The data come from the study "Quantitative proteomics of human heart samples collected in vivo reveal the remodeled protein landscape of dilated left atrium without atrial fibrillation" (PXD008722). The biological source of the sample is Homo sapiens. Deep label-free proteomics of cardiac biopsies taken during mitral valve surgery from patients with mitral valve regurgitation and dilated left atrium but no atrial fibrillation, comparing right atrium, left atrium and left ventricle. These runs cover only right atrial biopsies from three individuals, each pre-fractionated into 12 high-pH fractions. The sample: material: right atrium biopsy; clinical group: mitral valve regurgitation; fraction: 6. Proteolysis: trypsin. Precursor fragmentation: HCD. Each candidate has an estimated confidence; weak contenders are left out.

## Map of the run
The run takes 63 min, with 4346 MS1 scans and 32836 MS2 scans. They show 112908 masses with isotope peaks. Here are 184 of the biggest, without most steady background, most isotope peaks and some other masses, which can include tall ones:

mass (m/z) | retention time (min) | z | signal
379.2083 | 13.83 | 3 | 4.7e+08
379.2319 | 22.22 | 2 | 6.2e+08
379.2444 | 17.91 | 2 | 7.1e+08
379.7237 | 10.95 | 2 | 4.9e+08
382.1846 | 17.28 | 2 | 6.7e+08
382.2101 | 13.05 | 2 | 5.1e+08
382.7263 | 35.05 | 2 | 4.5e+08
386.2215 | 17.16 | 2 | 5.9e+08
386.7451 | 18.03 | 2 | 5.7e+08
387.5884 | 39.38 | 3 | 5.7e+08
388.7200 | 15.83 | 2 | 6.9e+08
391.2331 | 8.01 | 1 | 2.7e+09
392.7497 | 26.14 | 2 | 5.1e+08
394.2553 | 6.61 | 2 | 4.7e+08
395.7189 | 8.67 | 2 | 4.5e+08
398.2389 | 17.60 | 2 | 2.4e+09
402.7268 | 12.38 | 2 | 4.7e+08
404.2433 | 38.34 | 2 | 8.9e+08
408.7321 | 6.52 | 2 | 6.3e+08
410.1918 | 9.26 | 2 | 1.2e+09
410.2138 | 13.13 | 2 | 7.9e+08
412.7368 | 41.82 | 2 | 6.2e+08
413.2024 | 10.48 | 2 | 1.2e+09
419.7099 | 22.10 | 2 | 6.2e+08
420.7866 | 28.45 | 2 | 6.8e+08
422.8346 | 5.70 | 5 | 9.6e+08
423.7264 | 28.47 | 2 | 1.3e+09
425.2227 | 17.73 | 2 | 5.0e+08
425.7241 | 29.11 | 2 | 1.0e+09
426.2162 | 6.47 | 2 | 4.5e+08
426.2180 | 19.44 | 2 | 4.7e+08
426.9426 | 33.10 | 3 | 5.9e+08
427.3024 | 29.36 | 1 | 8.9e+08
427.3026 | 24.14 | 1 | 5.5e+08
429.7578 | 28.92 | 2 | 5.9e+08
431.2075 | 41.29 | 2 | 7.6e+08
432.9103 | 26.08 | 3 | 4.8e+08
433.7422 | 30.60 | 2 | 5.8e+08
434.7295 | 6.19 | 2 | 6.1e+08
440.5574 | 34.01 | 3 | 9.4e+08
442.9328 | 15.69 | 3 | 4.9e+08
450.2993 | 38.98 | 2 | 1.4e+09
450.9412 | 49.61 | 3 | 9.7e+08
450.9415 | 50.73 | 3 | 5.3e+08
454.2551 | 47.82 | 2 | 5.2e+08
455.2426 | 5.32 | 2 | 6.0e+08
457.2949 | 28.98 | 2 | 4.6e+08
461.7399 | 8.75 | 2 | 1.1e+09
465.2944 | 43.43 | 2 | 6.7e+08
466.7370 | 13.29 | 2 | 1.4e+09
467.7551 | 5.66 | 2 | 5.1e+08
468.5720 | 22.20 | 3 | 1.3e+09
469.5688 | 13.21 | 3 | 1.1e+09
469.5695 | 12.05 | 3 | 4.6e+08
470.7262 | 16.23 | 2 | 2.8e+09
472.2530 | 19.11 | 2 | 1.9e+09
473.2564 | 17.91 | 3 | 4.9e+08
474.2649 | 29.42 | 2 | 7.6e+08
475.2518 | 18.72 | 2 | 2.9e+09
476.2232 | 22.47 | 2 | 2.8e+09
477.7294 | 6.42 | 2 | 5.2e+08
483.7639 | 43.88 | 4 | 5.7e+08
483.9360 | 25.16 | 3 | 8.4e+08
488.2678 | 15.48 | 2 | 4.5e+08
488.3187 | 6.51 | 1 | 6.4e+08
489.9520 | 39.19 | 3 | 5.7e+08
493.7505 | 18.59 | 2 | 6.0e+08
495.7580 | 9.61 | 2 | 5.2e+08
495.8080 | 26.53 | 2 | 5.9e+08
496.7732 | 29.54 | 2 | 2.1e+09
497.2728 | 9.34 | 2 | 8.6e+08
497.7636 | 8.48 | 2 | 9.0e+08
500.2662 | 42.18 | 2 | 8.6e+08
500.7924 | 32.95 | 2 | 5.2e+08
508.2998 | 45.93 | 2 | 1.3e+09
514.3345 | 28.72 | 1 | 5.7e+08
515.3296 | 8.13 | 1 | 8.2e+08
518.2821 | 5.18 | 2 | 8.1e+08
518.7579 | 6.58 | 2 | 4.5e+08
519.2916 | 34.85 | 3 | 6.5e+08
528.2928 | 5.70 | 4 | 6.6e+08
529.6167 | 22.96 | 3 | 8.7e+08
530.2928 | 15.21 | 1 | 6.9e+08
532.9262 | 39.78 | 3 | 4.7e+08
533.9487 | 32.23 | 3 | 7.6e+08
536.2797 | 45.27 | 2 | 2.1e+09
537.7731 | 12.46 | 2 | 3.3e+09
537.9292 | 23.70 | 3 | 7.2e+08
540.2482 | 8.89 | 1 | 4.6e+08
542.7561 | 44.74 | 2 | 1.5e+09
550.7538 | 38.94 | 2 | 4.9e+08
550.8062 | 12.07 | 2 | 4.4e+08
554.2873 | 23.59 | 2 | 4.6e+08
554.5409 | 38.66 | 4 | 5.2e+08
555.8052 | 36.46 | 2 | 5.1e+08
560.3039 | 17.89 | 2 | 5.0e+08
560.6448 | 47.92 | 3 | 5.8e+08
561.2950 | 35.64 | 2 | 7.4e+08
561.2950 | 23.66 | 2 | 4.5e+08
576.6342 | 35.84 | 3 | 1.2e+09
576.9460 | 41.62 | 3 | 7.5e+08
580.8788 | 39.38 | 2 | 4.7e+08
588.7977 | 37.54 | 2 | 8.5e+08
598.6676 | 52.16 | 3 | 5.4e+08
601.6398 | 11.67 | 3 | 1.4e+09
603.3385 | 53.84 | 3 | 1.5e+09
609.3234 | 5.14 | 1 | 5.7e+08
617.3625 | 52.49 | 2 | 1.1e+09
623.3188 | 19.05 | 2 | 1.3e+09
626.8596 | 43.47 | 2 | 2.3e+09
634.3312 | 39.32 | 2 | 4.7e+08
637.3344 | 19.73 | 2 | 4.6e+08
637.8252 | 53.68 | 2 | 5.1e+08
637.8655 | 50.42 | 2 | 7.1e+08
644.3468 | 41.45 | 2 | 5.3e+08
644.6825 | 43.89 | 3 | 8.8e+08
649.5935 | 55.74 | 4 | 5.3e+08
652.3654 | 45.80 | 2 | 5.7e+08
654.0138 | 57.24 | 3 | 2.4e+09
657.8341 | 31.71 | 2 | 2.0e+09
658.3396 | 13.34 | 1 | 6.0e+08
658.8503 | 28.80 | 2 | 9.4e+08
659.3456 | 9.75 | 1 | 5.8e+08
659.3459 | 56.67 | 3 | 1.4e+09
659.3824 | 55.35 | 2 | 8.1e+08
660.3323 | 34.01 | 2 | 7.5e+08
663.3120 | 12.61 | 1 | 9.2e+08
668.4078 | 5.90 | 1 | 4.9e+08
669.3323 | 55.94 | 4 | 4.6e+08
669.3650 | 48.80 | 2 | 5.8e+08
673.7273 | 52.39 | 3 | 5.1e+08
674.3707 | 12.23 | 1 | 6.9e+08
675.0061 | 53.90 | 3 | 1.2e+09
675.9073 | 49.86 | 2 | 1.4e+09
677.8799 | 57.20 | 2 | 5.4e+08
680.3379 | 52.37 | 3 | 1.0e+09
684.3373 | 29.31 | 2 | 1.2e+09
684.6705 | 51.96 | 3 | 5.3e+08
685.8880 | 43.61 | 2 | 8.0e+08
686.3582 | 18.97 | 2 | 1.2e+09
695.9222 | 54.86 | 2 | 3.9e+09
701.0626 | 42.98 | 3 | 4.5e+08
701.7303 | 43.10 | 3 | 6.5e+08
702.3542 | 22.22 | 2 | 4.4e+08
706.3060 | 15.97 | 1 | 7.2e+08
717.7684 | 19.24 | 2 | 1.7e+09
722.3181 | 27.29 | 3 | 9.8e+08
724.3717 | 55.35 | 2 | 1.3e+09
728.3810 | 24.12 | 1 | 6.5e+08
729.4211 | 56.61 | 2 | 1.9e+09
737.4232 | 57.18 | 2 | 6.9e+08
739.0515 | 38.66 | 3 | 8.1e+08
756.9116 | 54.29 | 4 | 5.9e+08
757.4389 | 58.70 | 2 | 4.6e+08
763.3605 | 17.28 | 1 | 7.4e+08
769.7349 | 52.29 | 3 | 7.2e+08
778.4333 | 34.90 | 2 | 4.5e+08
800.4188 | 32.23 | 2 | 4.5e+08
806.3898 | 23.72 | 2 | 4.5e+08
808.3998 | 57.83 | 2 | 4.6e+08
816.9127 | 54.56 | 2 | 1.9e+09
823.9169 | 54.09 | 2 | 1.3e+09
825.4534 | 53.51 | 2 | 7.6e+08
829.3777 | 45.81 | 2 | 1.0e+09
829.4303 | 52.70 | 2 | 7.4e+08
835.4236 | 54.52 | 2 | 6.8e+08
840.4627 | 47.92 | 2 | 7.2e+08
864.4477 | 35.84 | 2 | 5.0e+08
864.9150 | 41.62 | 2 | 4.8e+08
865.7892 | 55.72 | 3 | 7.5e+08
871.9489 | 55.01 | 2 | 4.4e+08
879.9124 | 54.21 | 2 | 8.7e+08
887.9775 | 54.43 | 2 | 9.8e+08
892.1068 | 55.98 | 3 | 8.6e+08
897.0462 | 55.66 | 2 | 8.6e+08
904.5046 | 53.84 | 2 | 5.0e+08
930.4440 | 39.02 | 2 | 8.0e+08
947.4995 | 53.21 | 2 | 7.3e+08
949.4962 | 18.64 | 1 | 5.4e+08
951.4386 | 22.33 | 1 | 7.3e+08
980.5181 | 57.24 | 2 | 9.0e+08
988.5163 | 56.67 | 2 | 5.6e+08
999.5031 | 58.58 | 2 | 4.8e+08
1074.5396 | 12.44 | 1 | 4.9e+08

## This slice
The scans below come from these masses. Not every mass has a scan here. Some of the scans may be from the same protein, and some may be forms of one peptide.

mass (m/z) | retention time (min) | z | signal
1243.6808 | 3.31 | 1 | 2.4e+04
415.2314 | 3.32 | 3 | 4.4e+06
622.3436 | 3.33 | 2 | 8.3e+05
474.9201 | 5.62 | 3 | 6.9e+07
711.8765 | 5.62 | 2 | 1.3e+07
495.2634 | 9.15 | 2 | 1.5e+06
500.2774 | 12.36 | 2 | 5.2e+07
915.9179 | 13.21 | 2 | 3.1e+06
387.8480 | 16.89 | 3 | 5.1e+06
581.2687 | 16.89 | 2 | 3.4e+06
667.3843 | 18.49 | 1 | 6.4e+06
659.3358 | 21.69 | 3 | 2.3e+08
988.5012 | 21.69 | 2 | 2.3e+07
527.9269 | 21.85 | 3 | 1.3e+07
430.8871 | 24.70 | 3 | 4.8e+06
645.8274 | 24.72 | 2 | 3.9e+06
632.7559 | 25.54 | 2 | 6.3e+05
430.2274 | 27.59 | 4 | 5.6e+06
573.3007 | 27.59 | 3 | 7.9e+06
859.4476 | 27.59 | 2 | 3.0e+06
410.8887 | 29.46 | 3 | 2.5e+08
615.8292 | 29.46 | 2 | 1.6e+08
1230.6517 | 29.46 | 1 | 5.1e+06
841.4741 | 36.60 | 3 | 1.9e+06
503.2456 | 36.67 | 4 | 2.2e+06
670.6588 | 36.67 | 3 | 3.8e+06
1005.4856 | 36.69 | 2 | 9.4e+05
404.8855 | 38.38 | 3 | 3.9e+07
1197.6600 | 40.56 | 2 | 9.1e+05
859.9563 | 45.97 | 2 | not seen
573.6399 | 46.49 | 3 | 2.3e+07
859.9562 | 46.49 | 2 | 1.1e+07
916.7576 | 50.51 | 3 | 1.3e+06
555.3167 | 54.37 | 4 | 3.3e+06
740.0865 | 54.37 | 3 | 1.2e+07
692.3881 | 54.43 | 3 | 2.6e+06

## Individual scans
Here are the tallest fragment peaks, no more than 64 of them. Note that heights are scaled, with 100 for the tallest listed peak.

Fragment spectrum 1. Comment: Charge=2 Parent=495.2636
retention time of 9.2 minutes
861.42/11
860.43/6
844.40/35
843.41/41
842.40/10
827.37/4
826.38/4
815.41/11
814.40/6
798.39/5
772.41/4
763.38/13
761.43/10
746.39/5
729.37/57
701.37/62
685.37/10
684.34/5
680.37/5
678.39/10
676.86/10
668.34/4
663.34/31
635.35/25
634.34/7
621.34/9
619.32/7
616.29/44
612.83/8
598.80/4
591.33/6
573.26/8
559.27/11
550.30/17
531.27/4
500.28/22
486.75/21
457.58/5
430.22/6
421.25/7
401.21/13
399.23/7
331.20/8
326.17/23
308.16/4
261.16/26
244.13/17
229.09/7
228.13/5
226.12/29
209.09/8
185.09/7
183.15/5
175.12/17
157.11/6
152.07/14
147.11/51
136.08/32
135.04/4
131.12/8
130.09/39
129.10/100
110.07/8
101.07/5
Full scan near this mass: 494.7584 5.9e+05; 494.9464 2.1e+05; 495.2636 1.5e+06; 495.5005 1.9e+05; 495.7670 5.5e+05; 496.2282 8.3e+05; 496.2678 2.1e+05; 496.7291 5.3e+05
Putative peptide: RIC(cam)EGINK
Match confidence: 0.99
Peaks accounted for: 129.10 [y1-H2O]; 130.09 [y1-NH3]; 147.11 [y1]; 244.13 [y2-NH3]; 261.16 [y2]; 430.22 [b3]; 486.75 [prec-NH3²⁺]; 531.27 [a4]; 559.27 [b4]; 616.29 [b5]; 701.37 [a6]; 729.37 [b6]; 815.41 [a7]; 826.38 [b7-NH3]; 843.41 [b7]
Probable second peptide in the scan: AGVETTTPSK (2+, m/z 495.76): 228.13 [b3]; 331.20 [y3]; 634.34 [y6]; 763.38 [y7]; 844.40 [b9]

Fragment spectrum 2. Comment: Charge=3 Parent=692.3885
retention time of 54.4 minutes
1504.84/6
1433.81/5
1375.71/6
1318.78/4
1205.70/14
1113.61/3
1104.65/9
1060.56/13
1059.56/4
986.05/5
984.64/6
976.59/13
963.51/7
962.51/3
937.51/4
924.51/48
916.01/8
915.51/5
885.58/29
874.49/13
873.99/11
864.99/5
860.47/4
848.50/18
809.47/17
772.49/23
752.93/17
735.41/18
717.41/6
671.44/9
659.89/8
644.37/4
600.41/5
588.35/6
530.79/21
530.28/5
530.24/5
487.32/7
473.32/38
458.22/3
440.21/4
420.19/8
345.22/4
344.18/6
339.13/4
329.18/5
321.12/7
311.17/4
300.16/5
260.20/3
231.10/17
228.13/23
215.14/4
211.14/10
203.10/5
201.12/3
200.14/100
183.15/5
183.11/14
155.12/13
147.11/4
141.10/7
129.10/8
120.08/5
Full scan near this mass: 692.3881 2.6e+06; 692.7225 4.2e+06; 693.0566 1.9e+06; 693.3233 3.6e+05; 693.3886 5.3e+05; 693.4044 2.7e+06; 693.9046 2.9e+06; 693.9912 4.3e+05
Putative peptide: NITEIADLTQKIFDLRGK
Match confidence: 0.99
Peaks accounted for: 120.08 [immonium F]; 129.10 [y1-H2O]; 147.11 [y1]; 200.14 [a2]; 203.10 [internal TE-CO]; 215.14 [internal IT]; 228.13 [b2]; 231.10 [internal TE]; 300.16 [internal IAD]; 311.17 [b3-H2O]; 329.18 [b3]; 344.18 [internal ITE]; 440.21 [b4-H2O]; 458.22 [b4]; 473.32 [y4]; 588.35 [y5]; 659.89 [y11²⁺]; 717.41 [y12²⁺]; 735.41 [y6]; 752.93 [y13²⁺]; 809.47 [y14²⁺]; 848.50 [y7]; 864.99 [y15-H2O²⁺]; 873.99 [y15²⁺]; 874.49 [y15²⁺ 13C]; 915.51 [y16-H2O²⁺]; 916.01 [y16-NH3²⁺]; 924.51 [y16²⁺]; 976.59 [y8]; 1104.65 [y9]; 1205.70 [y10]; 1318.78 [y11]; 1433.81 [y12]; 1504.84 [y13]

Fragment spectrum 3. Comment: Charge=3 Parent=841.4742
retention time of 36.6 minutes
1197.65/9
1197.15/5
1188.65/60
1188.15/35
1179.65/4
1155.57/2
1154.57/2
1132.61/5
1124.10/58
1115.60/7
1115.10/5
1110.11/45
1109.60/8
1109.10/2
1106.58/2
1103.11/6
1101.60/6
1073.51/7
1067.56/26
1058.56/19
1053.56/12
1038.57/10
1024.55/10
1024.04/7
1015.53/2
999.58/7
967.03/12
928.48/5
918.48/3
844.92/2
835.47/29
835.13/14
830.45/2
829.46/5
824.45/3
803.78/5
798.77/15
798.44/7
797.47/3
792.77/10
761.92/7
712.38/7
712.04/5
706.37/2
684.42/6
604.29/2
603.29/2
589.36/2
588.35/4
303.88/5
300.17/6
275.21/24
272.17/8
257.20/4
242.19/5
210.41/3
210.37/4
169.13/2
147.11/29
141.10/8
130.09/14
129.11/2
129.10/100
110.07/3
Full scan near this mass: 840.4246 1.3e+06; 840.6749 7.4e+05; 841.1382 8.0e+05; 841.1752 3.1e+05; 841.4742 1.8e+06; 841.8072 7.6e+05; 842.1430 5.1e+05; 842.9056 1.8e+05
Putative peptide: LWSTFHRPELVRPALENSLKK isolated at M+1
Match confidence: 0.90
Peaks accounted for: 110.07 [immonium H]; 129.10 [y1-H2O]; 130.09 [y1-NH3]; 147.11 [y1]; 242.19 [internal LK]; 257.20 [y2-H2O]; 272.17 [a2]; 275.21 [y2]; 300.17 [b2]; 589.36 [y5]; 684.42 [y12²⁺]; 761.92 [b12²⁺]; 797.47 [y14²⁺]; 835.13 [prec-H2O³⁺]; 835.47 [prec-NH3³⁺]; 928.48 [b7]; 967.03 [b16²⁺]; 999.58 [y9]; 1015.53 [b17-NH3²⁺]; 1024.04 [b17²⁺]; 1024.55 [b17²⁺ 13C]; 1058.56 [b18-H2O²⁺]; 1067.56 [b18²⁺]; 1103.11 [y19-NH3²⁺]; 1115.10 [b19-H2O²⁺]; 1115.60 [b19-NH3²⁺]; 1124.10 [b19²⁺]; 1154.57 [b9]; 1155.57 [b9 13C]; 1188.15 [b20²⁺]; 1188.65 [b20²⁺ 13C]

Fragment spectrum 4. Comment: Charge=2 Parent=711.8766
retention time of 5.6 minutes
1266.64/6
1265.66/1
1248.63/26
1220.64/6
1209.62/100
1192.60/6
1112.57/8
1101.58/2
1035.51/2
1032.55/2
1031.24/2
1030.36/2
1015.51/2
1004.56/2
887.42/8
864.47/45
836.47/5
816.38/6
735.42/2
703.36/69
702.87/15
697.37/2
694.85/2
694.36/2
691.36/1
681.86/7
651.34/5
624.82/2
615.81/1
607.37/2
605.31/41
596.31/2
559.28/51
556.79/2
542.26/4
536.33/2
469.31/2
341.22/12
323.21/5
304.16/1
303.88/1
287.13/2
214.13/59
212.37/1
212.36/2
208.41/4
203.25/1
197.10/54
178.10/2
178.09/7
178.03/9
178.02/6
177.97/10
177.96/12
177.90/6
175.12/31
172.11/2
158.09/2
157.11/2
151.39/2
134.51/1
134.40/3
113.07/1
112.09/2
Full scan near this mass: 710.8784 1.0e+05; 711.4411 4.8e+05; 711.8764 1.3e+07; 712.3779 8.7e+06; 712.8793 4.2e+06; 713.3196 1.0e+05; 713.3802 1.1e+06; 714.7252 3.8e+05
Putative peptide: GRPPKAGAEPASER
Match confidence: 0.99
Peaks accounted for: 112.09 [immonium R-NH3]; 157.11 [y1-H2O]; 158.09 [y1-NH3]; 175.12 [y1]; 197.10 [b2-NH3]; 214.13 [b2]; 287.13 [y2-NH3]; 304.16 [y2]; 323.21 [internal PPK]; 536.33 [b5]; 542.26 [y5-NH3]; 556.79 [y11²⁺]; 559.28 [y5]; 596.31 [y12-H2O²⁺]; 605.31 [y12²⁺]; 607.37 [b6]; 615.81 [b13-H2O²⁺]; 624.82 [b13²⁺]; 702.87 [prec-H2O²⁺]; 703.36 [prec-NH3²⁺]; 735.42 [b8]; 816.38 [y8]; 836.47 [a9]; 864.47 [b9]; 887.42 [y9]; 1004.56 [a11]; 1015.51 [y10]; 1032.55 [b11]; 1101.58 [b12-H2O]; 1112.57 [y11]; 1192.60 [y12-NH3]; 1209.62 [y12]; 1220.64 [a13]; 1248.63 [b13]

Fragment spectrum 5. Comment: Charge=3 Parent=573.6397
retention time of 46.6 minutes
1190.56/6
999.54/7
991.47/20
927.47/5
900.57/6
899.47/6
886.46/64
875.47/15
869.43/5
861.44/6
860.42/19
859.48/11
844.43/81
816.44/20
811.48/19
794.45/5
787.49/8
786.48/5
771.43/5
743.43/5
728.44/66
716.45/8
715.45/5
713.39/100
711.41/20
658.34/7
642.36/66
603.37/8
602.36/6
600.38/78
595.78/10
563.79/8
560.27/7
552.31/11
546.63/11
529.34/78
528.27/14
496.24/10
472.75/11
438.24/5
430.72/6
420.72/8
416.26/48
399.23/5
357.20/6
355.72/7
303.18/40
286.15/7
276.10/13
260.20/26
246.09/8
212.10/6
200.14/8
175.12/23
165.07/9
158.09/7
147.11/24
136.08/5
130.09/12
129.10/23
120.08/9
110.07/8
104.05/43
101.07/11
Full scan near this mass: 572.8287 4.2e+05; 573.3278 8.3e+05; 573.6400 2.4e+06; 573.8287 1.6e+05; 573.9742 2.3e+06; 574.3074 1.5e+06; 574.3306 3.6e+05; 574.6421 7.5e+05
Putative peptide: VRISADAMM(ox)QALLGAR
Match confidence: 0.85
Other possibilities: VRISADAM(ox)MQALLGAR (0.10)
These differ only in where the modification sits.
Peaks accounted for, taking the likeliest candidate: 101.07 [immonium Q]; 104.05 [immonium M]; 120.08 [b2-NH3²⁺]; 158.09 [y1-NH3]; 175.12 [y1]; 276.10 [internal M(ox)Q]; 286.15 [y3-NH3]; 303.18 [y3]; 357.20 [b7²⁺]; 399.23 [y4-NH3]; 416.26 [y4]; 438.24 [y8²⁺]; 496.24 [b9²⁺]; 529.34 [y5]; 552.31 [prec-CH4SO³⁺]; 560.27 [b10²⁺]; 595.78 [b11²⁺]; 600.38 [y6]; 642.36 [b6]; 711.41 [y7-NH3]; 713.39 [b7]; 728.44 [y7]; 811.48 [y8-CH4SO]; 816.44 [a8]; 844.43 [b8]; 875.47 [y8]; 927.47 [b9-CH4SO]; 991.47 [b9]; 1190.56 [b11]

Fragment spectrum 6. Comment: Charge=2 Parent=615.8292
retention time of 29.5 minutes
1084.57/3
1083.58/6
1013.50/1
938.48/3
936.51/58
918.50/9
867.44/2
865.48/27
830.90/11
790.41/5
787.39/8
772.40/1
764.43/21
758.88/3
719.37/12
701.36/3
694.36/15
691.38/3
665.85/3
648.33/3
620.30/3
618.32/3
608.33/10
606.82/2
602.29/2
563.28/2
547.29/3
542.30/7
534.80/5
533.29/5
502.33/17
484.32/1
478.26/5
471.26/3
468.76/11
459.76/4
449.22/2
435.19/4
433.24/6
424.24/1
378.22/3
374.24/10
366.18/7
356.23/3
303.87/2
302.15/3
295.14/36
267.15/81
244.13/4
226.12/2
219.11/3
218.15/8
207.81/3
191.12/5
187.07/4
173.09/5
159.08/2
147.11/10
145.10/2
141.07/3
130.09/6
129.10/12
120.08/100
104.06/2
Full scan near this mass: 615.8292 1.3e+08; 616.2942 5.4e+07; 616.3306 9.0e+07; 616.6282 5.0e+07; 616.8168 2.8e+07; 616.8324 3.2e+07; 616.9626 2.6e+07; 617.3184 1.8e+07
Putative peptide: FFATFDKGVAK
Match confidence: 0.99
Peaks accounted for: 120.08 [immonium F]; 129.10 [y1-H2O]; 130.09 [y1-NH3]; 145.10 [internal AT-CO]; 147.11 [y1]; 173.09 [internal AT]; 191.12 [internal FA-CO]; 218.15 [y2]; 219.11 [internal FA]; 244.13 [internal DK]; 267.15 [a2]; 295.14 [b2]; 356.23 [y4-H2O]; 366.18 [b3]; 374.24 [y4]; 424.24 [y8-H2O²⁺]; 433.24 [y8²⁺]; 435.19 [internal ATFD]; 449.22 [b4-H2O]; 459.76 [y9-H2O²⁺]; 468.76 [y9²⁺]; 502.33 [y5]; 533.29 [y10-H2O²⁺]; 542.30 [y10²⁺]; 606.82 [prec-H2O²⁺]; 764.43 [y7]; 865.48 [y8]; 918.50 [y9-H2O]; 936.51 [y9]; 1013.50 [b9]; 1083.58 [y10]

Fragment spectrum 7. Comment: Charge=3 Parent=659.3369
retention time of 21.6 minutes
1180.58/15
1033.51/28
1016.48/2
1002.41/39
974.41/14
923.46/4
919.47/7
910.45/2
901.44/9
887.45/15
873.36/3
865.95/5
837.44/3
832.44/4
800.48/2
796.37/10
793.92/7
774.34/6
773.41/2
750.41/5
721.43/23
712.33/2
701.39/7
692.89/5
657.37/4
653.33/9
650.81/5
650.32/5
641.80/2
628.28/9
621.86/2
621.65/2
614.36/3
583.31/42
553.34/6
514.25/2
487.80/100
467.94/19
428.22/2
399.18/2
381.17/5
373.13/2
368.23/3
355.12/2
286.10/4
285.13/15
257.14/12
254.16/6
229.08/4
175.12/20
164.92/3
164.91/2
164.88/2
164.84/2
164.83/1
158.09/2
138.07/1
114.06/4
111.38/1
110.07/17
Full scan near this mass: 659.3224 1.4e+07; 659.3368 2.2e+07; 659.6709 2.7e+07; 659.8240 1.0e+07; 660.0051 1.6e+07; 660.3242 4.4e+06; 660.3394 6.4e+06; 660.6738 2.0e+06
Putative peptide: (ac)-ADGSSDAAREPRPAPAPIR
Match confidence: 0.99
Peaks accounted for: 114.06 [b1]; 158.09 [y1-NH3]; 175.12 [y1]; 229.08 [b2]; 254.16 [internal PR]; 286.10 [b3]; 355.12 [b4-H2O]; 368.23 [y3-NH3]; 373.13 [b4]; 428.22 [internal AARE]; 487.80 [y9²⁺]; 553.34 [y5]; 583.31 [y17³⁺]; 621.65 [y18³⁺]; 621.86 [y11-NH3²⁺]; 628.28 [b12²⁺]; 653.33 [prec-H2O³⁺]; 657.37 [y12-NH3²⁺]; 692.89 [y13-NH3²⁺]; 712.33 [b14²⁺]; 721.43 [y7]; 750.41 [y14-NH3²⁺]; 793.92 [y15-NH3²⁺]; 796.37 [b16²⁺]; 837.44 [y16-NH3²⁺]; 865.95 [y17-NH3²⁺]; 873.36 [b9]; 901.44 [b18²⁺]; 923.46 [y18-NH3²⁺]; 974.41 [a10]; 1002.41 [b10]

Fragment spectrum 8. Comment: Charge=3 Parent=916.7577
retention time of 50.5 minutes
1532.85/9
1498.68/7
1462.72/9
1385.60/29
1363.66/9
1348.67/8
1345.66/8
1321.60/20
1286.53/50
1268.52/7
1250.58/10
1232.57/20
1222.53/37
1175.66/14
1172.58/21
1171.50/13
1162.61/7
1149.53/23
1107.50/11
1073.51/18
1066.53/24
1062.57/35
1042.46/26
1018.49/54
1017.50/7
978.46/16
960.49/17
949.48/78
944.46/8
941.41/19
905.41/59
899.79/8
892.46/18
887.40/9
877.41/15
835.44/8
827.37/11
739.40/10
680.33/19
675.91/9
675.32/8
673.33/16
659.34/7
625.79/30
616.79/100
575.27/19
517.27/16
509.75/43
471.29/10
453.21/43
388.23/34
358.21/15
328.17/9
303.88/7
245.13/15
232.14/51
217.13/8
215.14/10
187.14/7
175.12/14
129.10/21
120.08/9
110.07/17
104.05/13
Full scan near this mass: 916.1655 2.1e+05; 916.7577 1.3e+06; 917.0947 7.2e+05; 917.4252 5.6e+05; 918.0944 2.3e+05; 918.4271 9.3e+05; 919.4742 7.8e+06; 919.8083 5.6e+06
Putative peptide: HAHLTDTEIMTLVDETNM(ox)YEGVGR
Match confidence: 0.99
Peaks accounted for: 104.05 [immonium M]; 110.07 [immonium H]; 175.12 [y1]; 187.14 [internal LT-CO]; 215.14 [internal LT]; 232.14 [y2]; 388.23 [y4]; 453.21 [b8²⁺]; 509.75 [b9²⁺]; 517.27 [y5]; 575.27 [b10²⁺]; 616.79 [b11-H2O²⁺]; 625.79 [b11²⁺]; 673.33 [b12-H2O²⁺]; 675.32 [b6]; 680.33 [y6]; 827.37 [y7]; 877.41 [a8]; 887.40 [b8-H2O]; 905.41 [b8]; 941.41 [y8]; 978.46 [y9-CH4SO]; 1018.49 [b9]; 1042.46 [y9]; 1107.50 [b19-H2O²⁺]; 1149.53 [b10]; 1171.50 [y10]; 1222.53 [y11-CH4SO]; 1232.57 [b11-H2O]; 1250.58 [b11]; 1268.52 [y11-H2O]; 1286.53 [y11]; 1321.60 [y12-CH4SO]; 1345.66 [b12-H2O]; 1363.66 [b12]; 1385.60 [y12]; 1462.72 [b13]; 1498.68 [y13]

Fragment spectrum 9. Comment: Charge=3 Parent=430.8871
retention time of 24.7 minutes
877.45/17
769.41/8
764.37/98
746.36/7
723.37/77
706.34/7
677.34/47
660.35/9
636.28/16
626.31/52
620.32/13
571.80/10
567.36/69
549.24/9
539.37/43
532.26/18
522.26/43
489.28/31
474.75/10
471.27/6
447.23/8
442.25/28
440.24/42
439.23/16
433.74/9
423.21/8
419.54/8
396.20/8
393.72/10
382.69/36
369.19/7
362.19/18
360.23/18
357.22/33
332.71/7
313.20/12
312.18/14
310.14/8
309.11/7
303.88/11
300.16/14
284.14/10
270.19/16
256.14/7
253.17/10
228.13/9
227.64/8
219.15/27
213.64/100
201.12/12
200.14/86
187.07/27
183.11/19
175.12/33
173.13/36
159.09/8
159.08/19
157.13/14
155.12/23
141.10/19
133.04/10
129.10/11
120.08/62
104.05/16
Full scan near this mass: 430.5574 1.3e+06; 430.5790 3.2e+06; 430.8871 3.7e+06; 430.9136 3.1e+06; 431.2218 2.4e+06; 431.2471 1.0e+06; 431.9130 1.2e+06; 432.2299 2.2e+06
Putative peptide: NIDALSGMEGRK
Match confidence: 0.99
Peaks accounted for: 104.05 [immonium M]; 129.10 [y1-H2O]; 200.14 [a2]; 228.13 [b2]; 300.16 [internal IDA]; 360.23 [y3]; 382.69 [y7²⁺]; 439.23 [y8²⁺]; 471.27 [y4-H2O]; 474.75 [y9²⁺]; 489.28 [y4]; 532.26 [y10²⁺]; 620.32 [y5]; 677.34 [y6]; 746.36 [y7-H2O]; 764.37 [y7]; 877.45 [y8]
Probable second peptide in the scan: LRSPLPWQHR (3+, m/z 430.58): 175.12 [y1]; 312.18 [y2]; 357.22 [b3]; 440.24 [y3]; 567.36 [b5]; 626.31 [y4]; 723.37 [y5]

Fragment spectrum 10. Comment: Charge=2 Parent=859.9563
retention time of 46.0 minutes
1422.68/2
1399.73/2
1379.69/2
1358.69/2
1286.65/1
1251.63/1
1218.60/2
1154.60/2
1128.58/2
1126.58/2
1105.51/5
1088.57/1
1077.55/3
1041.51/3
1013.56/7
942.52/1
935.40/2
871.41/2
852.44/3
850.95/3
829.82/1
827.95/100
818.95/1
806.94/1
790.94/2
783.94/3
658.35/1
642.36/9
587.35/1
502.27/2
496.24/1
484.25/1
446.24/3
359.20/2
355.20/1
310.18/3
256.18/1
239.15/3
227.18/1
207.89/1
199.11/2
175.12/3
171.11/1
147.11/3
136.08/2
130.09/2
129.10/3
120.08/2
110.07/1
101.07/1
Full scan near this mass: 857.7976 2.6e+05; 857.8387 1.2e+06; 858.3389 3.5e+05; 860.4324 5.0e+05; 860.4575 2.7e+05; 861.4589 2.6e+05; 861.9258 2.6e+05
The same neutral mass as scan 5, at another charge. The peaks in common include that scan's b6, b9²⁺ and y1.
Putative peptide: VRISADAMM(ox)QALLGAR
Match confidence: 0.55
Other possibilities: VRISADAM(ox)MQALLGAR (0.35)
These differ only in where the modification sits.
Peaks accounted for, taking the likeliest candidate: 101.07 [immonium Q]; 175.12 [y1]; 239.15 [b2-NH3]; 256.18 [b2]; 496.24 [b9²⁺]; 642.36 [b6]; 827.95 [prec-CH4SO²⁺]; 850.95 [prec-H2O²⁺]; 942.52 [y9-CH4SO]; 1013.56 [y10-CH4SO]; 1077.55 [y10]; 1128.58 [y11-CH4SO]; 1286.65 [y13-CH4SO]; 1399.73 [y14-CH4SO]
Probable second peptide in the scan: TPVGFIGLGNM(ox)GNPMAK (2+, m/z 860.43): 147.11 [y1]; 199.11 [b2]; 355.20 [b4]; 446.24 [y4]; 502.27 [b5]; 935.40 [y9]; 1105.51 [y11]; 1218.60 [y12]; 1422.68 [y14]

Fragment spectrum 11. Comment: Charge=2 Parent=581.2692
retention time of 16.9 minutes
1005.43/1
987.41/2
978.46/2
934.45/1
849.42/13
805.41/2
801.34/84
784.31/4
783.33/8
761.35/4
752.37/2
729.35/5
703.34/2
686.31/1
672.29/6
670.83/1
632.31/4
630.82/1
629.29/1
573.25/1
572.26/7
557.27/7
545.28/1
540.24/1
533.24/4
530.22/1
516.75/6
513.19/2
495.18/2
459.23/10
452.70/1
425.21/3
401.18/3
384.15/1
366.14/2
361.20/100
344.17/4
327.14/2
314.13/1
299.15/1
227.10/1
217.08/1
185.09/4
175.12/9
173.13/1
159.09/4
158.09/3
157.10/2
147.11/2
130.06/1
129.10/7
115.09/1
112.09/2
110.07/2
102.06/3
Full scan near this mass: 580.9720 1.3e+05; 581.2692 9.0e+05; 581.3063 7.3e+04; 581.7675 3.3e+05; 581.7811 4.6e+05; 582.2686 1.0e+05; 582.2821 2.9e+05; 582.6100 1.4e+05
Putative peptide: EN(deam)REVGDWR
Match confidence: 0.99
Peaks accounted for: 102.06 [a1]; 112.09 [immonium R-NH3]; 129.10 [internal VG-CO]; 157.10 [internal VG]; 158.09 [y1-NH3]; 159.09 [immonium W]; 175.12 [y1]; 217.08 [a2]; 344.17 [y2-NH3]; 361.20 [y2]; 384.15 [b3-NH3]; 401.18 [b3]; 459.23 [y7²⁺]; 513.19 [b4-NH3]; 516.75 [y8²⁺]; 530.22 [b4]; 533.24 [y4]; 572.26 [prec-H2O²⁺]; 629.29 [b5]; 632.31 [y5]; 686.31 [b6]; 761.35 [y6]; 783.33 [b7-H2O]; 784.31 [b7-NH3]; 801.34 [b7]; 987.41 [b8]

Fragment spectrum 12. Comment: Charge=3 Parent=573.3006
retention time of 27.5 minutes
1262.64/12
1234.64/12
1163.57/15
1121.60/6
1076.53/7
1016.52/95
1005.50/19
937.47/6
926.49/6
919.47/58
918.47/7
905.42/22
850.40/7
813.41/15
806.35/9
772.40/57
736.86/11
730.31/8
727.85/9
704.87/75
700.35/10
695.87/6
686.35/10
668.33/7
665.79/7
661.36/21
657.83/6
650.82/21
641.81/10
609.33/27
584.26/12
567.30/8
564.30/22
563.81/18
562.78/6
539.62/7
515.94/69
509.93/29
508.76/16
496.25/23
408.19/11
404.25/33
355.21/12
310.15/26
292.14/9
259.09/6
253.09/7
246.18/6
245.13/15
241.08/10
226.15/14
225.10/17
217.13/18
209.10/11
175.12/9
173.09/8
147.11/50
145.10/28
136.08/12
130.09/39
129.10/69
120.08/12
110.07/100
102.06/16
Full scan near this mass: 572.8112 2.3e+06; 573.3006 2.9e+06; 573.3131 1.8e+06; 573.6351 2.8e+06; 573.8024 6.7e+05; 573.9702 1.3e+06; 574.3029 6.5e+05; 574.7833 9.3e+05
Putative peptide: TAHSSLALFRDDTGVK
Match confidence: 0.99
Peaks accounted for: 110.07 [immonium H]; 120.08 [immonium F]; 129.10 [y1-H2O]; 130.09 [y1-NH3]; 145.10 [a2]; 147.11 [y1]; 173.09 [b2]; 209.10 [internal AH]; 225.10 [internal HS]; 246.18 [y2]; 292.14 [b3-H2O]; 310.15 [b3]; 404.25 [y4]; 515.94 [y14³⁺]; 539.62 [y15³⁺]; 567.30 [prec-H2O³⁺]; 609.33 [y11-NH3²⁺]; 657.83 [b12²⁺]; 661.36 [y12²⁺]; 668.33 [b7]; 695.87 [y13-H2O²⁺]; 704.87 [y13²⁺]; 727.85 [b14-H2O²⁺]; 736.86 [b14²⁺]; 772.40 [y7-H2O]; 919.47 [y8-H2O]; 937.47 [y8]; 1121.60 [y10]

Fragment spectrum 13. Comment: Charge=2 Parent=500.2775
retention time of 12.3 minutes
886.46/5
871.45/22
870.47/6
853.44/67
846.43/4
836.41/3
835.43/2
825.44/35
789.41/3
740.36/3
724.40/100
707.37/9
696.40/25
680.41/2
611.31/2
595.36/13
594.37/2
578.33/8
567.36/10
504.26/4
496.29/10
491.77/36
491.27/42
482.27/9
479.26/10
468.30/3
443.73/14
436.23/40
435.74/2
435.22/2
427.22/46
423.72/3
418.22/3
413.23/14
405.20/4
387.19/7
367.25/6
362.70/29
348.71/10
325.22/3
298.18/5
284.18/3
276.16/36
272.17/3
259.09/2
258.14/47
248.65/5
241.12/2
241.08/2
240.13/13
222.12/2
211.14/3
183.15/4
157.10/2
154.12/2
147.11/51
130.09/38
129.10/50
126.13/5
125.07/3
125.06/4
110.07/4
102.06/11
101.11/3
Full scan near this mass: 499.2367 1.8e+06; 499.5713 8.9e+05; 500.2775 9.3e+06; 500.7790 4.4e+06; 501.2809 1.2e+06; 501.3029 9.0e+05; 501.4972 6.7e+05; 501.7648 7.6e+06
Putative peptide: LPREDLEK
Match confidence: 0.99
Peaks accounted for: 101.11 [immonium K]; 102.06 [immonium E]; 129.10 [y1-H2O]; 130.09 [y1-NH3]; 147.11 [y1]; 183.15 [a2]; 211.14 [b2]; 240.13 [b4-NH3²⁺]; 248.65 [b4²⁺]; 258.14 [y2-H2O]; 276.16 [y2]; 362.70 [b6²⁺]; 367.25 [b3]; 418.22 [b7-H2O²⁺]; 427.22 [b7²⁺]; 435.22 [y7-NH3²⁺]; 443.73 [y7²⁺]; 468.30 [a4]; 479.26 [b4-NH3]; 491.27 [prec-H2O²⁺]; 491.77 [prec-NH3²⁺]; 496.29 [b4]; 504.26 [y4]; 611.31 [b5]; 696.40 [a6]; 707.37 [b6-NH3]; 724.40 [b6]; 740.36 [internal PREDLE]; 789.41 [y6]; 825.44 [a7]; 835.43 [b7-H2O]; 836.41 [b7-NH3]; 853.44 [b7]; 886.46 [y7]

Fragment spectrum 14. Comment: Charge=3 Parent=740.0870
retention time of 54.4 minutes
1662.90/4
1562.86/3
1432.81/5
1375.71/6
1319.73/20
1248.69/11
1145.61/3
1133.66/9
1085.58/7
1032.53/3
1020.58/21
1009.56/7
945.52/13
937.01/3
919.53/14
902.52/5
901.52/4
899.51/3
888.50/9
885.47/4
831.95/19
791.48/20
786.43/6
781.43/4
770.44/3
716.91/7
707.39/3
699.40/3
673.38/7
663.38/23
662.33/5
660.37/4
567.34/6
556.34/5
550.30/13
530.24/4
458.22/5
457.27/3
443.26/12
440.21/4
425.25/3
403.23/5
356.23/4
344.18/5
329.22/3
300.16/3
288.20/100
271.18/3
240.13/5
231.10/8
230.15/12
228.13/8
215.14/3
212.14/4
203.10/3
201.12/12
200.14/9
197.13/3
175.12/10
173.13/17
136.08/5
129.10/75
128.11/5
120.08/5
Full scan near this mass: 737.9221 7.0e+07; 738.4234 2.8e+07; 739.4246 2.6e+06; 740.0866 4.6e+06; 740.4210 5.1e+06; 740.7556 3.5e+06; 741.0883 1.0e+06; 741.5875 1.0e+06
Putative peptide: VTKNITEIADLTQKIFDLR
Match confidence: 0.99
Peaks accounted for: 120.08 [immonium F]; 173.13 [a2]; 175.12 [y1]; 197.13 [internal IT-H2O]; 200.14 [internal NI-CO]; 201.12 [b2]; 203.10 [internal TE-CO]; 212.14 [internal TK-H2O]; 215.14 [internal IT]; 228.13 [internal NI]; 230.15 [internal TK]; 231.10 [internal TE]; 271.18 [y2-NH3]; 288.20 [y2]; 300.16 [internal IAD]; 329.22 [b3]; 344.18 [internal ITE]; 356.23 [internal KNI]; 403.23 [y3]; 425.25 [b4-H2O]; 443.26 [b4]; 457.27 [internal TKNI]; 458.22 [internal NITE]; 550.30 [y4]; 556.34 [b5]; 567.34 [y9²⁺]; 660.37 [y11²⁺]; 663.38 [y5]; 673.38 [y17³⁺]; 716.91 [y12²⁺]; 781.43 [y13²⁺]; 786.43 [b7]; 791.48 [y6]; 831.95 [y14²⁺]; 888.50 [y15²⁺]; 899.51 [b8]; 901.52 [y7-H2O]; 919.53 [y7]; 937.01 [y16-NH3²⁺]; 945.52 [y16²⁺]; 1009.56 [y17²⁺]; 1020.58 [y8]; 1085.58 [b10]; 1133.66 [y9]; 1248.69 [y10]; 1319.73 [y11]; 1432.81 [y12]; 1662.90 [y14]

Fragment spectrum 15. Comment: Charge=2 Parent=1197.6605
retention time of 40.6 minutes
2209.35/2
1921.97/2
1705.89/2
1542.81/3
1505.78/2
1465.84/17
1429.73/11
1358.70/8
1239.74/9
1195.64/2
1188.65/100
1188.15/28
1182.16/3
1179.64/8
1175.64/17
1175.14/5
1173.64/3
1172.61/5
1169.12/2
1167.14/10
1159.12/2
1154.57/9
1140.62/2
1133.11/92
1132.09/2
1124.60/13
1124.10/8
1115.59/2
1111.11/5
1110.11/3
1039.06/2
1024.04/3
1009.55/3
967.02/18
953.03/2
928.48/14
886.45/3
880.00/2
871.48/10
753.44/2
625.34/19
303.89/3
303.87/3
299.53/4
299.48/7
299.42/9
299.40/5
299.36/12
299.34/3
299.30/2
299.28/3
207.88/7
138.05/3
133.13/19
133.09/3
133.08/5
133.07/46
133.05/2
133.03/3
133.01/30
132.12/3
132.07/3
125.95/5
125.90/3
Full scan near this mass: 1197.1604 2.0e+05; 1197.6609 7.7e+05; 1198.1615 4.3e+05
Putative peptide: LWSTFHRPELVRPALENSLK isolated at M+1
Match confidence: 0.90
Peaks accounted for: 871.48 [y8]; 880.00 [y15²⁺]; 928.48 [b7]; 967.02 [b16²⁺]; 1024.04 [b17²⁺]; 1039.06 [y18-NH3²⁺]; 1115.59 [b19-NH3²⁺]; 1124.10 [b19²⁺]; 1124.60 [b19²⁺ 13C]; 1132.09 [y19-NH3²⁺]; 1140.62 [y19²⁺]; 1154.57 [b9]; 1188.15 [prec-H2O²⁺]; 1188.65 [prec-NH3²⁺]; 1239.74 [y11]; 1465.84 [y13]; 1505.78 [b12-NH3]

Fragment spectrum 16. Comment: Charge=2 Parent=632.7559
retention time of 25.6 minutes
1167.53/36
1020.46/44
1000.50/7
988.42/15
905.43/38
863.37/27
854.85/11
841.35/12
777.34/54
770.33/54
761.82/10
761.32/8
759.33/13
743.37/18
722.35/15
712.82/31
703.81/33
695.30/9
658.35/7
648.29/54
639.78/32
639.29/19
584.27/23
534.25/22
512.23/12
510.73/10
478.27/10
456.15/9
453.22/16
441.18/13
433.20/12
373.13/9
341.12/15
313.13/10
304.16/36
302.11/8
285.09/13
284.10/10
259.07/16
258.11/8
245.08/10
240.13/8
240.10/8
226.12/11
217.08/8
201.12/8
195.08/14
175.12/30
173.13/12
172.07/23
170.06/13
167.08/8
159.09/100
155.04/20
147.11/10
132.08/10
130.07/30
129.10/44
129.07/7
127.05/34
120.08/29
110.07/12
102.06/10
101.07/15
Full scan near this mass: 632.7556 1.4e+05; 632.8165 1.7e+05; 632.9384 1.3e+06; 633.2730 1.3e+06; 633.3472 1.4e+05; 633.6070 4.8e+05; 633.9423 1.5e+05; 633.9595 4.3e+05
Putative peptide: EM(ox)FDDVSYDK
Match confidence: 0.90
Peaks accounted for: 102.06 [a1]; 120.08 [immonium F]; 129.10 [y1-H2O]; 147.11 [y1]; 259.07 [b2-H2O]; 512.23 [y4]; 841.35 [y7]; 988.42 [y8]

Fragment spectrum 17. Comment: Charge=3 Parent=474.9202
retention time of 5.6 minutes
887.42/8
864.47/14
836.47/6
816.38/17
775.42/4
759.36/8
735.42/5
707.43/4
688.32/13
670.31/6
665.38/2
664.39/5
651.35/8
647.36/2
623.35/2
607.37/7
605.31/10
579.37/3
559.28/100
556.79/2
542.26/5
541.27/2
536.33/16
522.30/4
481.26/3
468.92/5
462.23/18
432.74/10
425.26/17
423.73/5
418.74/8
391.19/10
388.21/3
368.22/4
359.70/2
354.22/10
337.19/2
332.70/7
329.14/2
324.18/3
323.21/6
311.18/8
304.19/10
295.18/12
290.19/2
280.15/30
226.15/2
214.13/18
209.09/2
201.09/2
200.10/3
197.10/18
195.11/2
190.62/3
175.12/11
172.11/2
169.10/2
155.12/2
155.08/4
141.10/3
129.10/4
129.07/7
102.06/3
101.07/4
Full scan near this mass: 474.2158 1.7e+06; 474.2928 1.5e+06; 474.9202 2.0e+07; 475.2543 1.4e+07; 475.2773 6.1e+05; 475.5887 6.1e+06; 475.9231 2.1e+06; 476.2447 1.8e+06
The same neutral mass as scan 4, at another charge and at about the same time. Recurring here: that scan's b8, b9, y1, y5, y8, y9, y11²⁺ and y12²⁺.
Putative peptide: GRPPKAGAEPASER
Match confidence: 0.99
Peaks accounted for: 101.07 [internal AG-CO]; 102.06 [immonium E]; 129.07 [internal AG]; 141.10 [internal PA-CO]; 169.10 [internal PA]; 175.12 [y1]; 195.11 [internal PP]; 197.10 [b2-NH3]; 200.10 [internal AGA]; 201.09 [internal AE]; 214.13 [b2]; 226.15 [internal PK]; 280.15 [y5²⁺]; 295.18 [b6-H2O²⁺]; 304.19 [b6²⁺]; 311.18 [b3]; 323.21 [internal PPK]; 324.18 [b7-NH3²⁺]; 329.14 [internal AGAE]; 332.70 [b7²⁺]; 359.70 [b8-NH3²⁺]; 368.22 [b8²⁺]; 391.19 [y3]; 423.73 [b9-H2O²⁺]; 432.74 [b9²⁺]; 462.23 [y4]; 468.92 [prec-H2O³⁺]; 481.26 [b10²⁺]; 522.30 [internal PPKAGA]; 536.33 [b5]; 541.27 [y5-H2O]; 542.26 [y5-NH3]; 556.79 [y11²⁺]; 559.28 [y5]; 579.37 [a6]; 605.31 [y12²⁺]; 607.37 [b6]; 647.36 [b7-NH3]; 664.39 [b7]; 670.31 [y6-H2O]; 688.32 [y6]; 707.43 [a8]; 735.42 [b8]; 759.36 [y7]; 816.38 [y8]; 836.47 [a9]; 864.47 [b9]; 887.42 [y9]

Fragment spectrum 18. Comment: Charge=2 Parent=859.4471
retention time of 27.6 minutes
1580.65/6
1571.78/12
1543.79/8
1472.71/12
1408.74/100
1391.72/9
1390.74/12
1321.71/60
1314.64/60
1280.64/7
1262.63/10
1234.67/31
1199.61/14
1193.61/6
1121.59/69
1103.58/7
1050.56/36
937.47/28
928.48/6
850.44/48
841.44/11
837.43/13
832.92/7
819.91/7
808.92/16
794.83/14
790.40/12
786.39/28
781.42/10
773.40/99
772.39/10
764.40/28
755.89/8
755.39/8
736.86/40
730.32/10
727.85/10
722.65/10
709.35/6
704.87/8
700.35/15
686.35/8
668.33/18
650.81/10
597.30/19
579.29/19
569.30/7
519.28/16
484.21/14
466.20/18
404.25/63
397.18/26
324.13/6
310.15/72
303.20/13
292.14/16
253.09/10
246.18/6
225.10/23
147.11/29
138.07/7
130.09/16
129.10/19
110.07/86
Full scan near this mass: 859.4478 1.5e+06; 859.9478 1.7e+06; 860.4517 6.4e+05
The same neutral mass as scan 12, in a different charge state and at about the same time. Shared peaks include that scan's b7, b14²⁺, y1, y2, y4, y8, y10 and y13²⁺.
Putative peptide: TAHSSLALFRDDTGVK
Match confidence: 0.99
Peaks accounted for: 110.07 [immonium H]; 129.10 [y1-H2O]; 130.09 [y1-NH3]; 147.11 [y1]; 225.10 [internal HS]; 246.18 [y2]; 292.14 [b3-H2O]; 303.20 [y3]; 310.15 [b3]; 397.18 [b4]; 404.25 [y4]; 466.20 [b5-H2O]; 484.21 [b5]; 519.28 [y5]; 569.30 [a6]; 579.29 [b6-H2O]; 597.30 [b6]; 668.33 [b7]; 704.87 [y13²⁺]; 727.85 [b14-H2O²⁺]; 736.86 [b14²⁺]; 764.40 [y14-H2O²⁺]; 772.39 [y7-H2O]; 773.40 [y14²⁺]; 781.42 [b8]; 786.39 [b15²⁺]; 790.40 [y7]; 808.92 [y15²⁺]; 850.44 [prec-H2O²⁺]; 928.48 [b9]; 937.47 [y8]; 1050.56 [y9]; 1103.58 [y10-H2O]; 1121.59 [y10]; 1199.61 [b11]; 1234.67 [y11]; 1314.64 [b12]; 1321.71 [y12]; 1390.74 [y13-H2O]; 1391.72 [y13-NH3]; 1408.74 [y13]; 1472.71 [b14]; 1543.79 [a15]; 1571.78 [b15]

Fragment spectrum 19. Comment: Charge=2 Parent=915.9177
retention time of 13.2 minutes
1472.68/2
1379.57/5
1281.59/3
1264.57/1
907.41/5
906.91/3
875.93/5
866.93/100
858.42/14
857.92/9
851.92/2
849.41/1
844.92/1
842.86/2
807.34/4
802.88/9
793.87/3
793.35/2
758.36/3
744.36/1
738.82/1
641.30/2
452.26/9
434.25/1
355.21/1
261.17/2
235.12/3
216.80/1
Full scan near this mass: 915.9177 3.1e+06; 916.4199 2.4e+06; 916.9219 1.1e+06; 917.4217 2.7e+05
Putative peptide: RS(ph)SNYRAYATEPHAK
Match confidence: 0.40
Other possibilities: RSS(ph)NYRAYATEPHAK (0.40); RSSNYRAYAT(ph)EPHAK (0.05)
These differ only in where the modification sits.
Peaks accounted for, taking the likeliest candidate: 235.12 [internal PH]; 355.21 [y3]; 434.25 [y4-H2O]; 452.26 [y4]; 641.30 [b11-H3PO4²⁺]; 738.82 [b12²⁺]; 758.36 [b13-H3PO4²⁺]; 793.87 [b14-H3PO4²⁺]; 807.34 [b13²⁺]; 842.86 [b14²⁺]; 866.93 [prec-H3PO4²⁺]; 906.91 [prec-H2O²⁺]; 907.41 [prec-NH3²⁺]; 1281.59 [b11-H3PO4]; 1379.57 [b11]

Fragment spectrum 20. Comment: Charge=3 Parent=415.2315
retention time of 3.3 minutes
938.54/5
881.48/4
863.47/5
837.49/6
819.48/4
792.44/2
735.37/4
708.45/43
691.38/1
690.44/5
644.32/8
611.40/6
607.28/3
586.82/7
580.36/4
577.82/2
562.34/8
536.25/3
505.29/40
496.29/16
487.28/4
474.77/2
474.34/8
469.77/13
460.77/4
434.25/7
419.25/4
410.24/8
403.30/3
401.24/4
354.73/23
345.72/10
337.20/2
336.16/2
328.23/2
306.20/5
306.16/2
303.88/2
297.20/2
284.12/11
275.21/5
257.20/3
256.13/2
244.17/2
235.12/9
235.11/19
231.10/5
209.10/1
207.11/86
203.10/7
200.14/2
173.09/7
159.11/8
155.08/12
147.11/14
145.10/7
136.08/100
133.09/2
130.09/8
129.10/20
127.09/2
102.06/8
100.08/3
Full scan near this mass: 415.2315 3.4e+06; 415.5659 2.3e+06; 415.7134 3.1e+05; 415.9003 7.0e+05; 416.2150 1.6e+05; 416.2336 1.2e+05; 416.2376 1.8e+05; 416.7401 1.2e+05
Putative peptide: AYATEPHAKKK
Match confidence: 0.99
Peaks accounted for: 102.06 [immonium E]; 129.10 [y1-H2O]; 130.09 [y1-NH3]; 136.08 [immonium Y]; 145.10 [internal AT-CO]; 147.11 [y1]; 155.08 [internal AT-H2O]; 173.09 [internal AT]; 200.14 [internal AK]; 203.10 [internal TE-CO]; 207.11 [a2]; 209.10 [internal HA]; 231.10 [internal TE]; 235.11 [b2]; 235.12 [internal PH]; 257.20 [y2-H2O]; 275.21 [y2]; 306.16 [internal PHA]; 306.20 [y5²⁺]; 328.23 [internal AKK]; 336.16 [internal YAT]; 337.20 [y9³⁺]; 354.73 [y6²⁺]; 403.30 [y3]; 410.24 [y7-H2O²⁺]; 419.25 [y7²⁺]; 434.25 [internal PHAK]; 460.77 [y8-H2O²⁺]; 469.77 [y8²⁺]; 474.34 [y4]; 496.29 [y9-H2O²⁺]; 505.29 [y9²⁺]; 562.34 [internal PHAKK]; 577.82 [y10-H2O²⁺]; 586.82 [y10²⁺]; 611.40 [y5]; 708.45 [y6]; 819.48 [y7-H2O]; 837.49 [y7]; 938.54 [y8]

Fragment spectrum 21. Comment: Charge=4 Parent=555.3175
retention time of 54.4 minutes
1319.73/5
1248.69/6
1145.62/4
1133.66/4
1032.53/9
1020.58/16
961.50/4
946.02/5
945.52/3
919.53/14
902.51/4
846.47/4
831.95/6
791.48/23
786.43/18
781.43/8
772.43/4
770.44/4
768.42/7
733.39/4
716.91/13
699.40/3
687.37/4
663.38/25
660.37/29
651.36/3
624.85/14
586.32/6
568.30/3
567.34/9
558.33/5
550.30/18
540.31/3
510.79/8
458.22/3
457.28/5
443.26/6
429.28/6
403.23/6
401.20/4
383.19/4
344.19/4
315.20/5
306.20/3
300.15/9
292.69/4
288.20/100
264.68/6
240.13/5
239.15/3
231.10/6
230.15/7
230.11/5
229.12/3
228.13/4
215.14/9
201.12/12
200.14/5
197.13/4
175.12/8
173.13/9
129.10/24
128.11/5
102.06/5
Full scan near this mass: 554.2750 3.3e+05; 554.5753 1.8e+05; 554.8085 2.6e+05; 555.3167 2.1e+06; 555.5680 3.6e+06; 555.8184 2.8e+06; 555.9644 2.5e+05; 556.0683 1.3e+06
The same neutral mass as scan 14, at another charge and at about the same time. Shared peaks include scan 14's y9²⁺, y10, y11, y11²⁺, y12²⁺, y13²⁺, y14²⁺ and y16²⁺.
Putative peptide: VTKNITEIADLTQKIFDLR
Match confidence: 0.99
Peaks accounted for: 102.06 [immonium E]; 173.13 [a2]; 175.12 [y1]; 197.13 [internal IT-H2O]; 200.14 [internal NI-CO]; 201.12 [b2]; 215.14 [internal IT]; 228.13 [internal NI]; 229.12 [internal DL]; 230.11 [internal TQ]; 230.15 [internal TK]; 231.10 [internal TE]; 288.20 [y2]; 300.15 [internal IAD]; 344.19 [internal TKN]; 401.20 [internal ADLT]; 403.23 [y3]; 443.26 [b4]; 457.28 [internal TKNI]; 458.22 [internal NITE]; 510.79 [y8²⁺]; 550.30 [y4]; 558.33 [y9-H2O²⁺]; 567.34 [y9²⁺]; 624.85 [y10²⁺]; 651.36 [y11-H2O²⁺]; 660.37 [y11²⁺]; 663.38 [y5]; 716.91 [y12²⁺]; 768.42 [b7-H2O]; 772.43 [y13-H2O²⁺]; 781.43 [y13²⁺]; 786.43 [b7]; 791.48 [y6]; 831.95 [y14²⁺]; 902.51 [y7-NH3]; 919.53 [y7]; 945.52 [y16²⁺]; 946.02 [y16²⁺ 13C]; 1020.58 [y8]; 1133.66 [y9]; 1248.69 [y10]; 1319.73 [y11]

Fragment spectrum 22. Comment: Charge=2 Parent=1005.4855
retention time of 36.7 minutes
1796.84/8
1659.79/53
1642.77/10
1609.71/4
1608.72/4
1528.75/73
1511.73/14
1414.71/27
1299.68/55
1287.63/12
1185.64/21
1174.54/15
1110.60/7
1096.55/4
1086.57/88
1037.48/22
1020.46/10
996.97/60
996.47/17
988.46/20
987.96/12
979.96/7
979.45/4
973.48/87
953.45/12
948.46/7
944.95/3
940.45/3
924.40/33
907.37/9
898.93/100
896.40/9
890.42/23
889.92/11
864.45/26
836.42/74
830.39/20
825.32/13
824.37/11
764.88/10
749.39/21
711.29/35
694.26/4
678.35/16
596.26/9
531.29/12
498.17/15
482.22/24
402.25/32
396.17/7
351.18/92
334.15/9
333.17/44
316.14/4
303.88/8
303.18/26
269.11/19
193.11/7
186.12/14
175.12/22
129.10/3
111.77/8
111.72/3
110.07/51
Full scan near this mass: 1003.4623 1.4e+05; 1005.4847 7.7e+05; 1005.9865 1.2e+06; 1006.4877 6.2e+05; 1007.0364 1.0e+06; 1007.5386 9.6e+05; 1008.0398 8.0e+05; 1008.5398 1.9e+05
Putative peptide: NVHMNDNVLHSAFEVGAR
Match confidence: 0.99
Peaks accounted for: 110.07 [immonium H]; 175.12 [y1]; 186.12 [a2]; 269.11 [internal HM]; 303.18 [y3]; 333.17 [b3-H2O]; 334.15 [b3-NH3]; 351.18 [b3]; 402.25 [y4]; 482.22 [b4]; 498.17 [internal HMND]; 531.29 [y5]; 596.26 [b5]; 678.35 [y6]; 694.26 [b6-NH3]; 711.29 [b6]; 749.39 [y7]; 764.88 [y14²⁺]; 825.32 [b7]; 830.39 [y15²⁺]; 836.42 [y8]; 889.92 [y16-H2O²⁺]; 890.42 [y16-NH3²⁺]; 896.40 [a8]; 898.93 [y16²⁺]; 907.37 [b8-NH3]; 924.40 [b8]; 948.46 [y17²⁺]; 973.48 [y9]; 996.47 [prec-H2O²⁺]; 996.97 [prec-NH3²⁺]; 1020.46 [b9-NH3]; 1037.48 [b9]; 1086.57 [y10]; 1174.54 [b10]; 1185.64 [y11]; 1299.68 [y12]; 1414.71 [y13]; 1511.73 [y14-NH3]; 1528.75 [y14]; 1608.72 [b14]; 1642.77 [y15-NH3]; 1659.79 [y15]; 1796.84 [y16]

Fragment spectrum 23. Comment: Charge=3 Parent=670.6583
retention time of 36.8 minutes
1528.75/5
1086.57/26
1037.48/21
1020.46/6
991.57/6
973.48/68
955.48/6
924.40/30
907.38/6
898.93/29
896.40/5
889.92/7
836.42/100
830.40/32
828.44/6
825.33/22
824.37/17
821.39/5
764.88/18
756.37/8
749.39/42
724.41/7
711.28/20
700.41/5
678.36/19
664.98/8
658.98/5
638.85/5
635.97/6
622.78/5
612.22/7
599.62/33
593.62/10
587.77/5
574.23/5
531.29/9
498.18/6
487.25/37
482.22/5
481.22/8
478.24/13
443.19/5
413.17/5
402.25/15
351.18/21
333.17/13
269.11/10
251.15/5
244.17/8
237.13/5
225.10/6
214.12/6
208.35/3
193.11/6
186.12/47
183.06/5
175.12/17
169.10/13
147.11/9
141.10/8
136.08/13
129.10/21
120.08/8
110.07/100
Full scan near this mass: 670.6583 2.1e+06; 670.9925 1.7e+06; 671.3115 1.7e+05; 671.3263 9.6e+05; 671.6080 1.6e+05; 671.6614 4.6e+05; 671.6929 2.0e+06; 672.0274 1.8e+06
Same neutral mass as scan 22, in a different charge state and at about the same time. The peaks in common include scan 22's y7, y8, y9, y10, y14, y14²⁺, y15²⁺ and y16²⁺.
Putative peptide: NVHMNDNVLHSAFEVGAR
Match confidence: 0.99
Peaks accounted for: 110.07 [immonium H]; 120.08 [immonium F]; 175.12 [y1]; 186.12 [a2]; 214.12 [b2]; 225.10 [internal HS]; 237.13 [internal VH]; 251.15 [internal LH]; 269.11 [internal HM]; 333.17 [b3-H2O]; 351.18 [b3]; 402.25 [y4]; 413.17 [b7²⁺]; 443.19 [internal NDNV]; 478.24 [y9-H2O²⁺]; 482.22 [b4]; 487.25 [y9²⁺]; 498.18 [internal HMND]; 531.29 [y5]; 587.77 [b10²⁺]; 599.62 [y16³⁺]; 664.98 [prec-NH3³⁺]; 678.36 [y6]; 711.28 [b6]; 749.39 [y7]; 756.37 [y14-NH3²⁺]; 764.88 [y14²⁺]; 821.39 [y15-H2O²⁺]; 825.33 [b7]; 830.40 [y15²⁺]; 836.42 [y8]; 889.92 [y16-H2O²⁺]; 896.40 [a8]; 898.93 [y16²⁺]; 907.38 [b8-NH3]; 924.40 [b8]; 955.48 [y9-H2O]; 973.48 [y9]; 1020.46 [b9-NH3]; 1037.48 [b9]; 1086.57 [y10]; 1528.75 [y14]

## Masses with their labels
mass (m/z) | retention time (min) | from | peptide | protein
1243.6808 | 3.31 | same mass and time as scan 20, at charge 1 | AYATEPHAKKK | TNNI3
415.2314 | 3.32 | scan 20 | AYATEPHAKKK | TNNI3
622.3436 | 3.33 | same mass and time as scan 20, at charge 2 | AYATEPHAKKK | TNNI3
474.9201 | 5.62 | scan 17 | GRPPKAGAEPASER | KNG1 (or a close relative)
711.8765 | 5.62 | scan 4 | GRPPKAGAEPASER | KNG1 (or a close relative)
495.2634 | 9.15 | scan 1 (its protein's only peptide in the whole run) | RIC(cam)EGINK | TNFAIP8L3 (rests on one peptide)
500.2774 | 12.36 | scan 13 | LPREDLEK | RECQL
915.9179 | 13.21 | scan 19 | RS(ph)SNYRAYATEPHAK (site uncertain) | TNNI3
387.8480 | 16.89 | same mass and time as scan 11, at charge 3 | EN(deam)REVGDWR | TNNI3
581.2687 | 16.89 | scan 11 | EN(deam)REVGDWR | TNNI3
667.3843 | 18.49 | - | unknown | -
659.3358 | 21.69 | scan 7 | (ac)-ADGSSDAAREPRPAPAPIR | TNNI3
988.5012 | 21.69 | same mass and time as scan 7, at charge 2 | (ac)-ADGSSDAAREPRPAPAPIR | TNNI3
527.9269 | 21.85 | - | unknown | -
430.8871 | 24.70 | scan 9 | NIDALSGMEGRK | TNNI3
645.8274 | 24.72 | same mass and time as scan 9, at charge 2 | NIDALSGMEGRK | TNNI3
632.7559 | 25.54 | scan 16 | EM(ox)FDDVSYDK | ERAP1
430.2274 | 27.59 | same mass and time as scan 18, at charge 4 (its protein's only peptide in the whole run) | TAHSSLALFRDDTGVK | SPRYD4 (rests on one peptide)
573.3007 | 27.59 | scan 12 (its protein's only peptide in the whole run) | TAHSSLALFRDDTGVK | SPRYD4 (rests on one peptide)
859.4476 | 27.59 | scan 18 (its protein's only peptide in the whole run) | TAHSSLALFRDDTGVK | SPRYD4 (rests on one peptide)
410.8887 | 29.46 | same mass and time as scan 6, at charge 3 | FFATFDKGVAK | CASQ2
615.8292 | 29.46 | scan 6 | FFATFDKGVAK | CASQ2
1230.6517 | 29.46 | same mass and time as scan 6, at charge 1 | FFATFDKGVAK | CASQ2
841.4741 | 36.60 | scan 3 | LWSTFHRPELVRPALENSLKK isolated at M+1 | AKR1C3
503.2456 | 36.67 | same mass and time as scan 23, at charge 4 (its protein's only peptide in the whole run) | NVHMNDNVLHSAFEVGAR | GFUS (rests on one peptide)
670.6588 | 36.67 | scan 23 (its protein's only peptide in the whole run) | NVHMNDNVLHSAFEVGAR | GFUS (rests on one peptide)
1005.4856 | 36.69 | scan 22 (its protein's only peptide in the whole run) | NVHMNDNVLHSAFEVGAR | GFUS (rests on one peptide)
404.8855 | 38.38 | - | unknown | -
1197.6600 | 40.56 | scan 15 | LWSTFHRPELVRPALENSLK isolated at M+1 | AKR1C3
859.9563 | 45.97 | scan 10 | VRISADAMM(ox)QALLGAR (site uncertain) | TNNI3
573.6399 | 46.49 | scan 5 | VRISADAMM(ox)QALLGAR (site uncertain) | TNNI3
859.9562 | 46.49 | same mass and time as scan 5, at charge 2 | VRISADAMM(ox)QALLGAR (site uncertain) | TNNI3
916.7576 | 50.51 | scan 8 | HAHLTDTEIMTLVDETNM(ox)YEGVGR | PFDN1
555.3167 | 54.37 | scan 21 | VTKNITEIADLTQKIFDLR | TNNI3
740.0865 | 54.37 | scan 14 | VTKNITEIADLTQKIFDLR | TNNI3
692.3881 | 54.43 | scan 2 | NITEIADLTQKIFDLRGK | TNNI3

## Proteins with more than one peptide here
- Scans 2, 5, 7, 9, 10, 11, 14, 19, 20 and 21: 8 peptides of Troponin I, cardiac muscle (TNNI3, P19429). These scans cover residues 2-20, 22-38, 118-138, 147-162, 184-192 and 194-205 of its 210 residues.
- Scans 3 and 15: 2 peptides of Aldo-keto reductase family 1 member C3 (AKR1C3, P42330). These scans cover residues 85-105 of its 323 residues.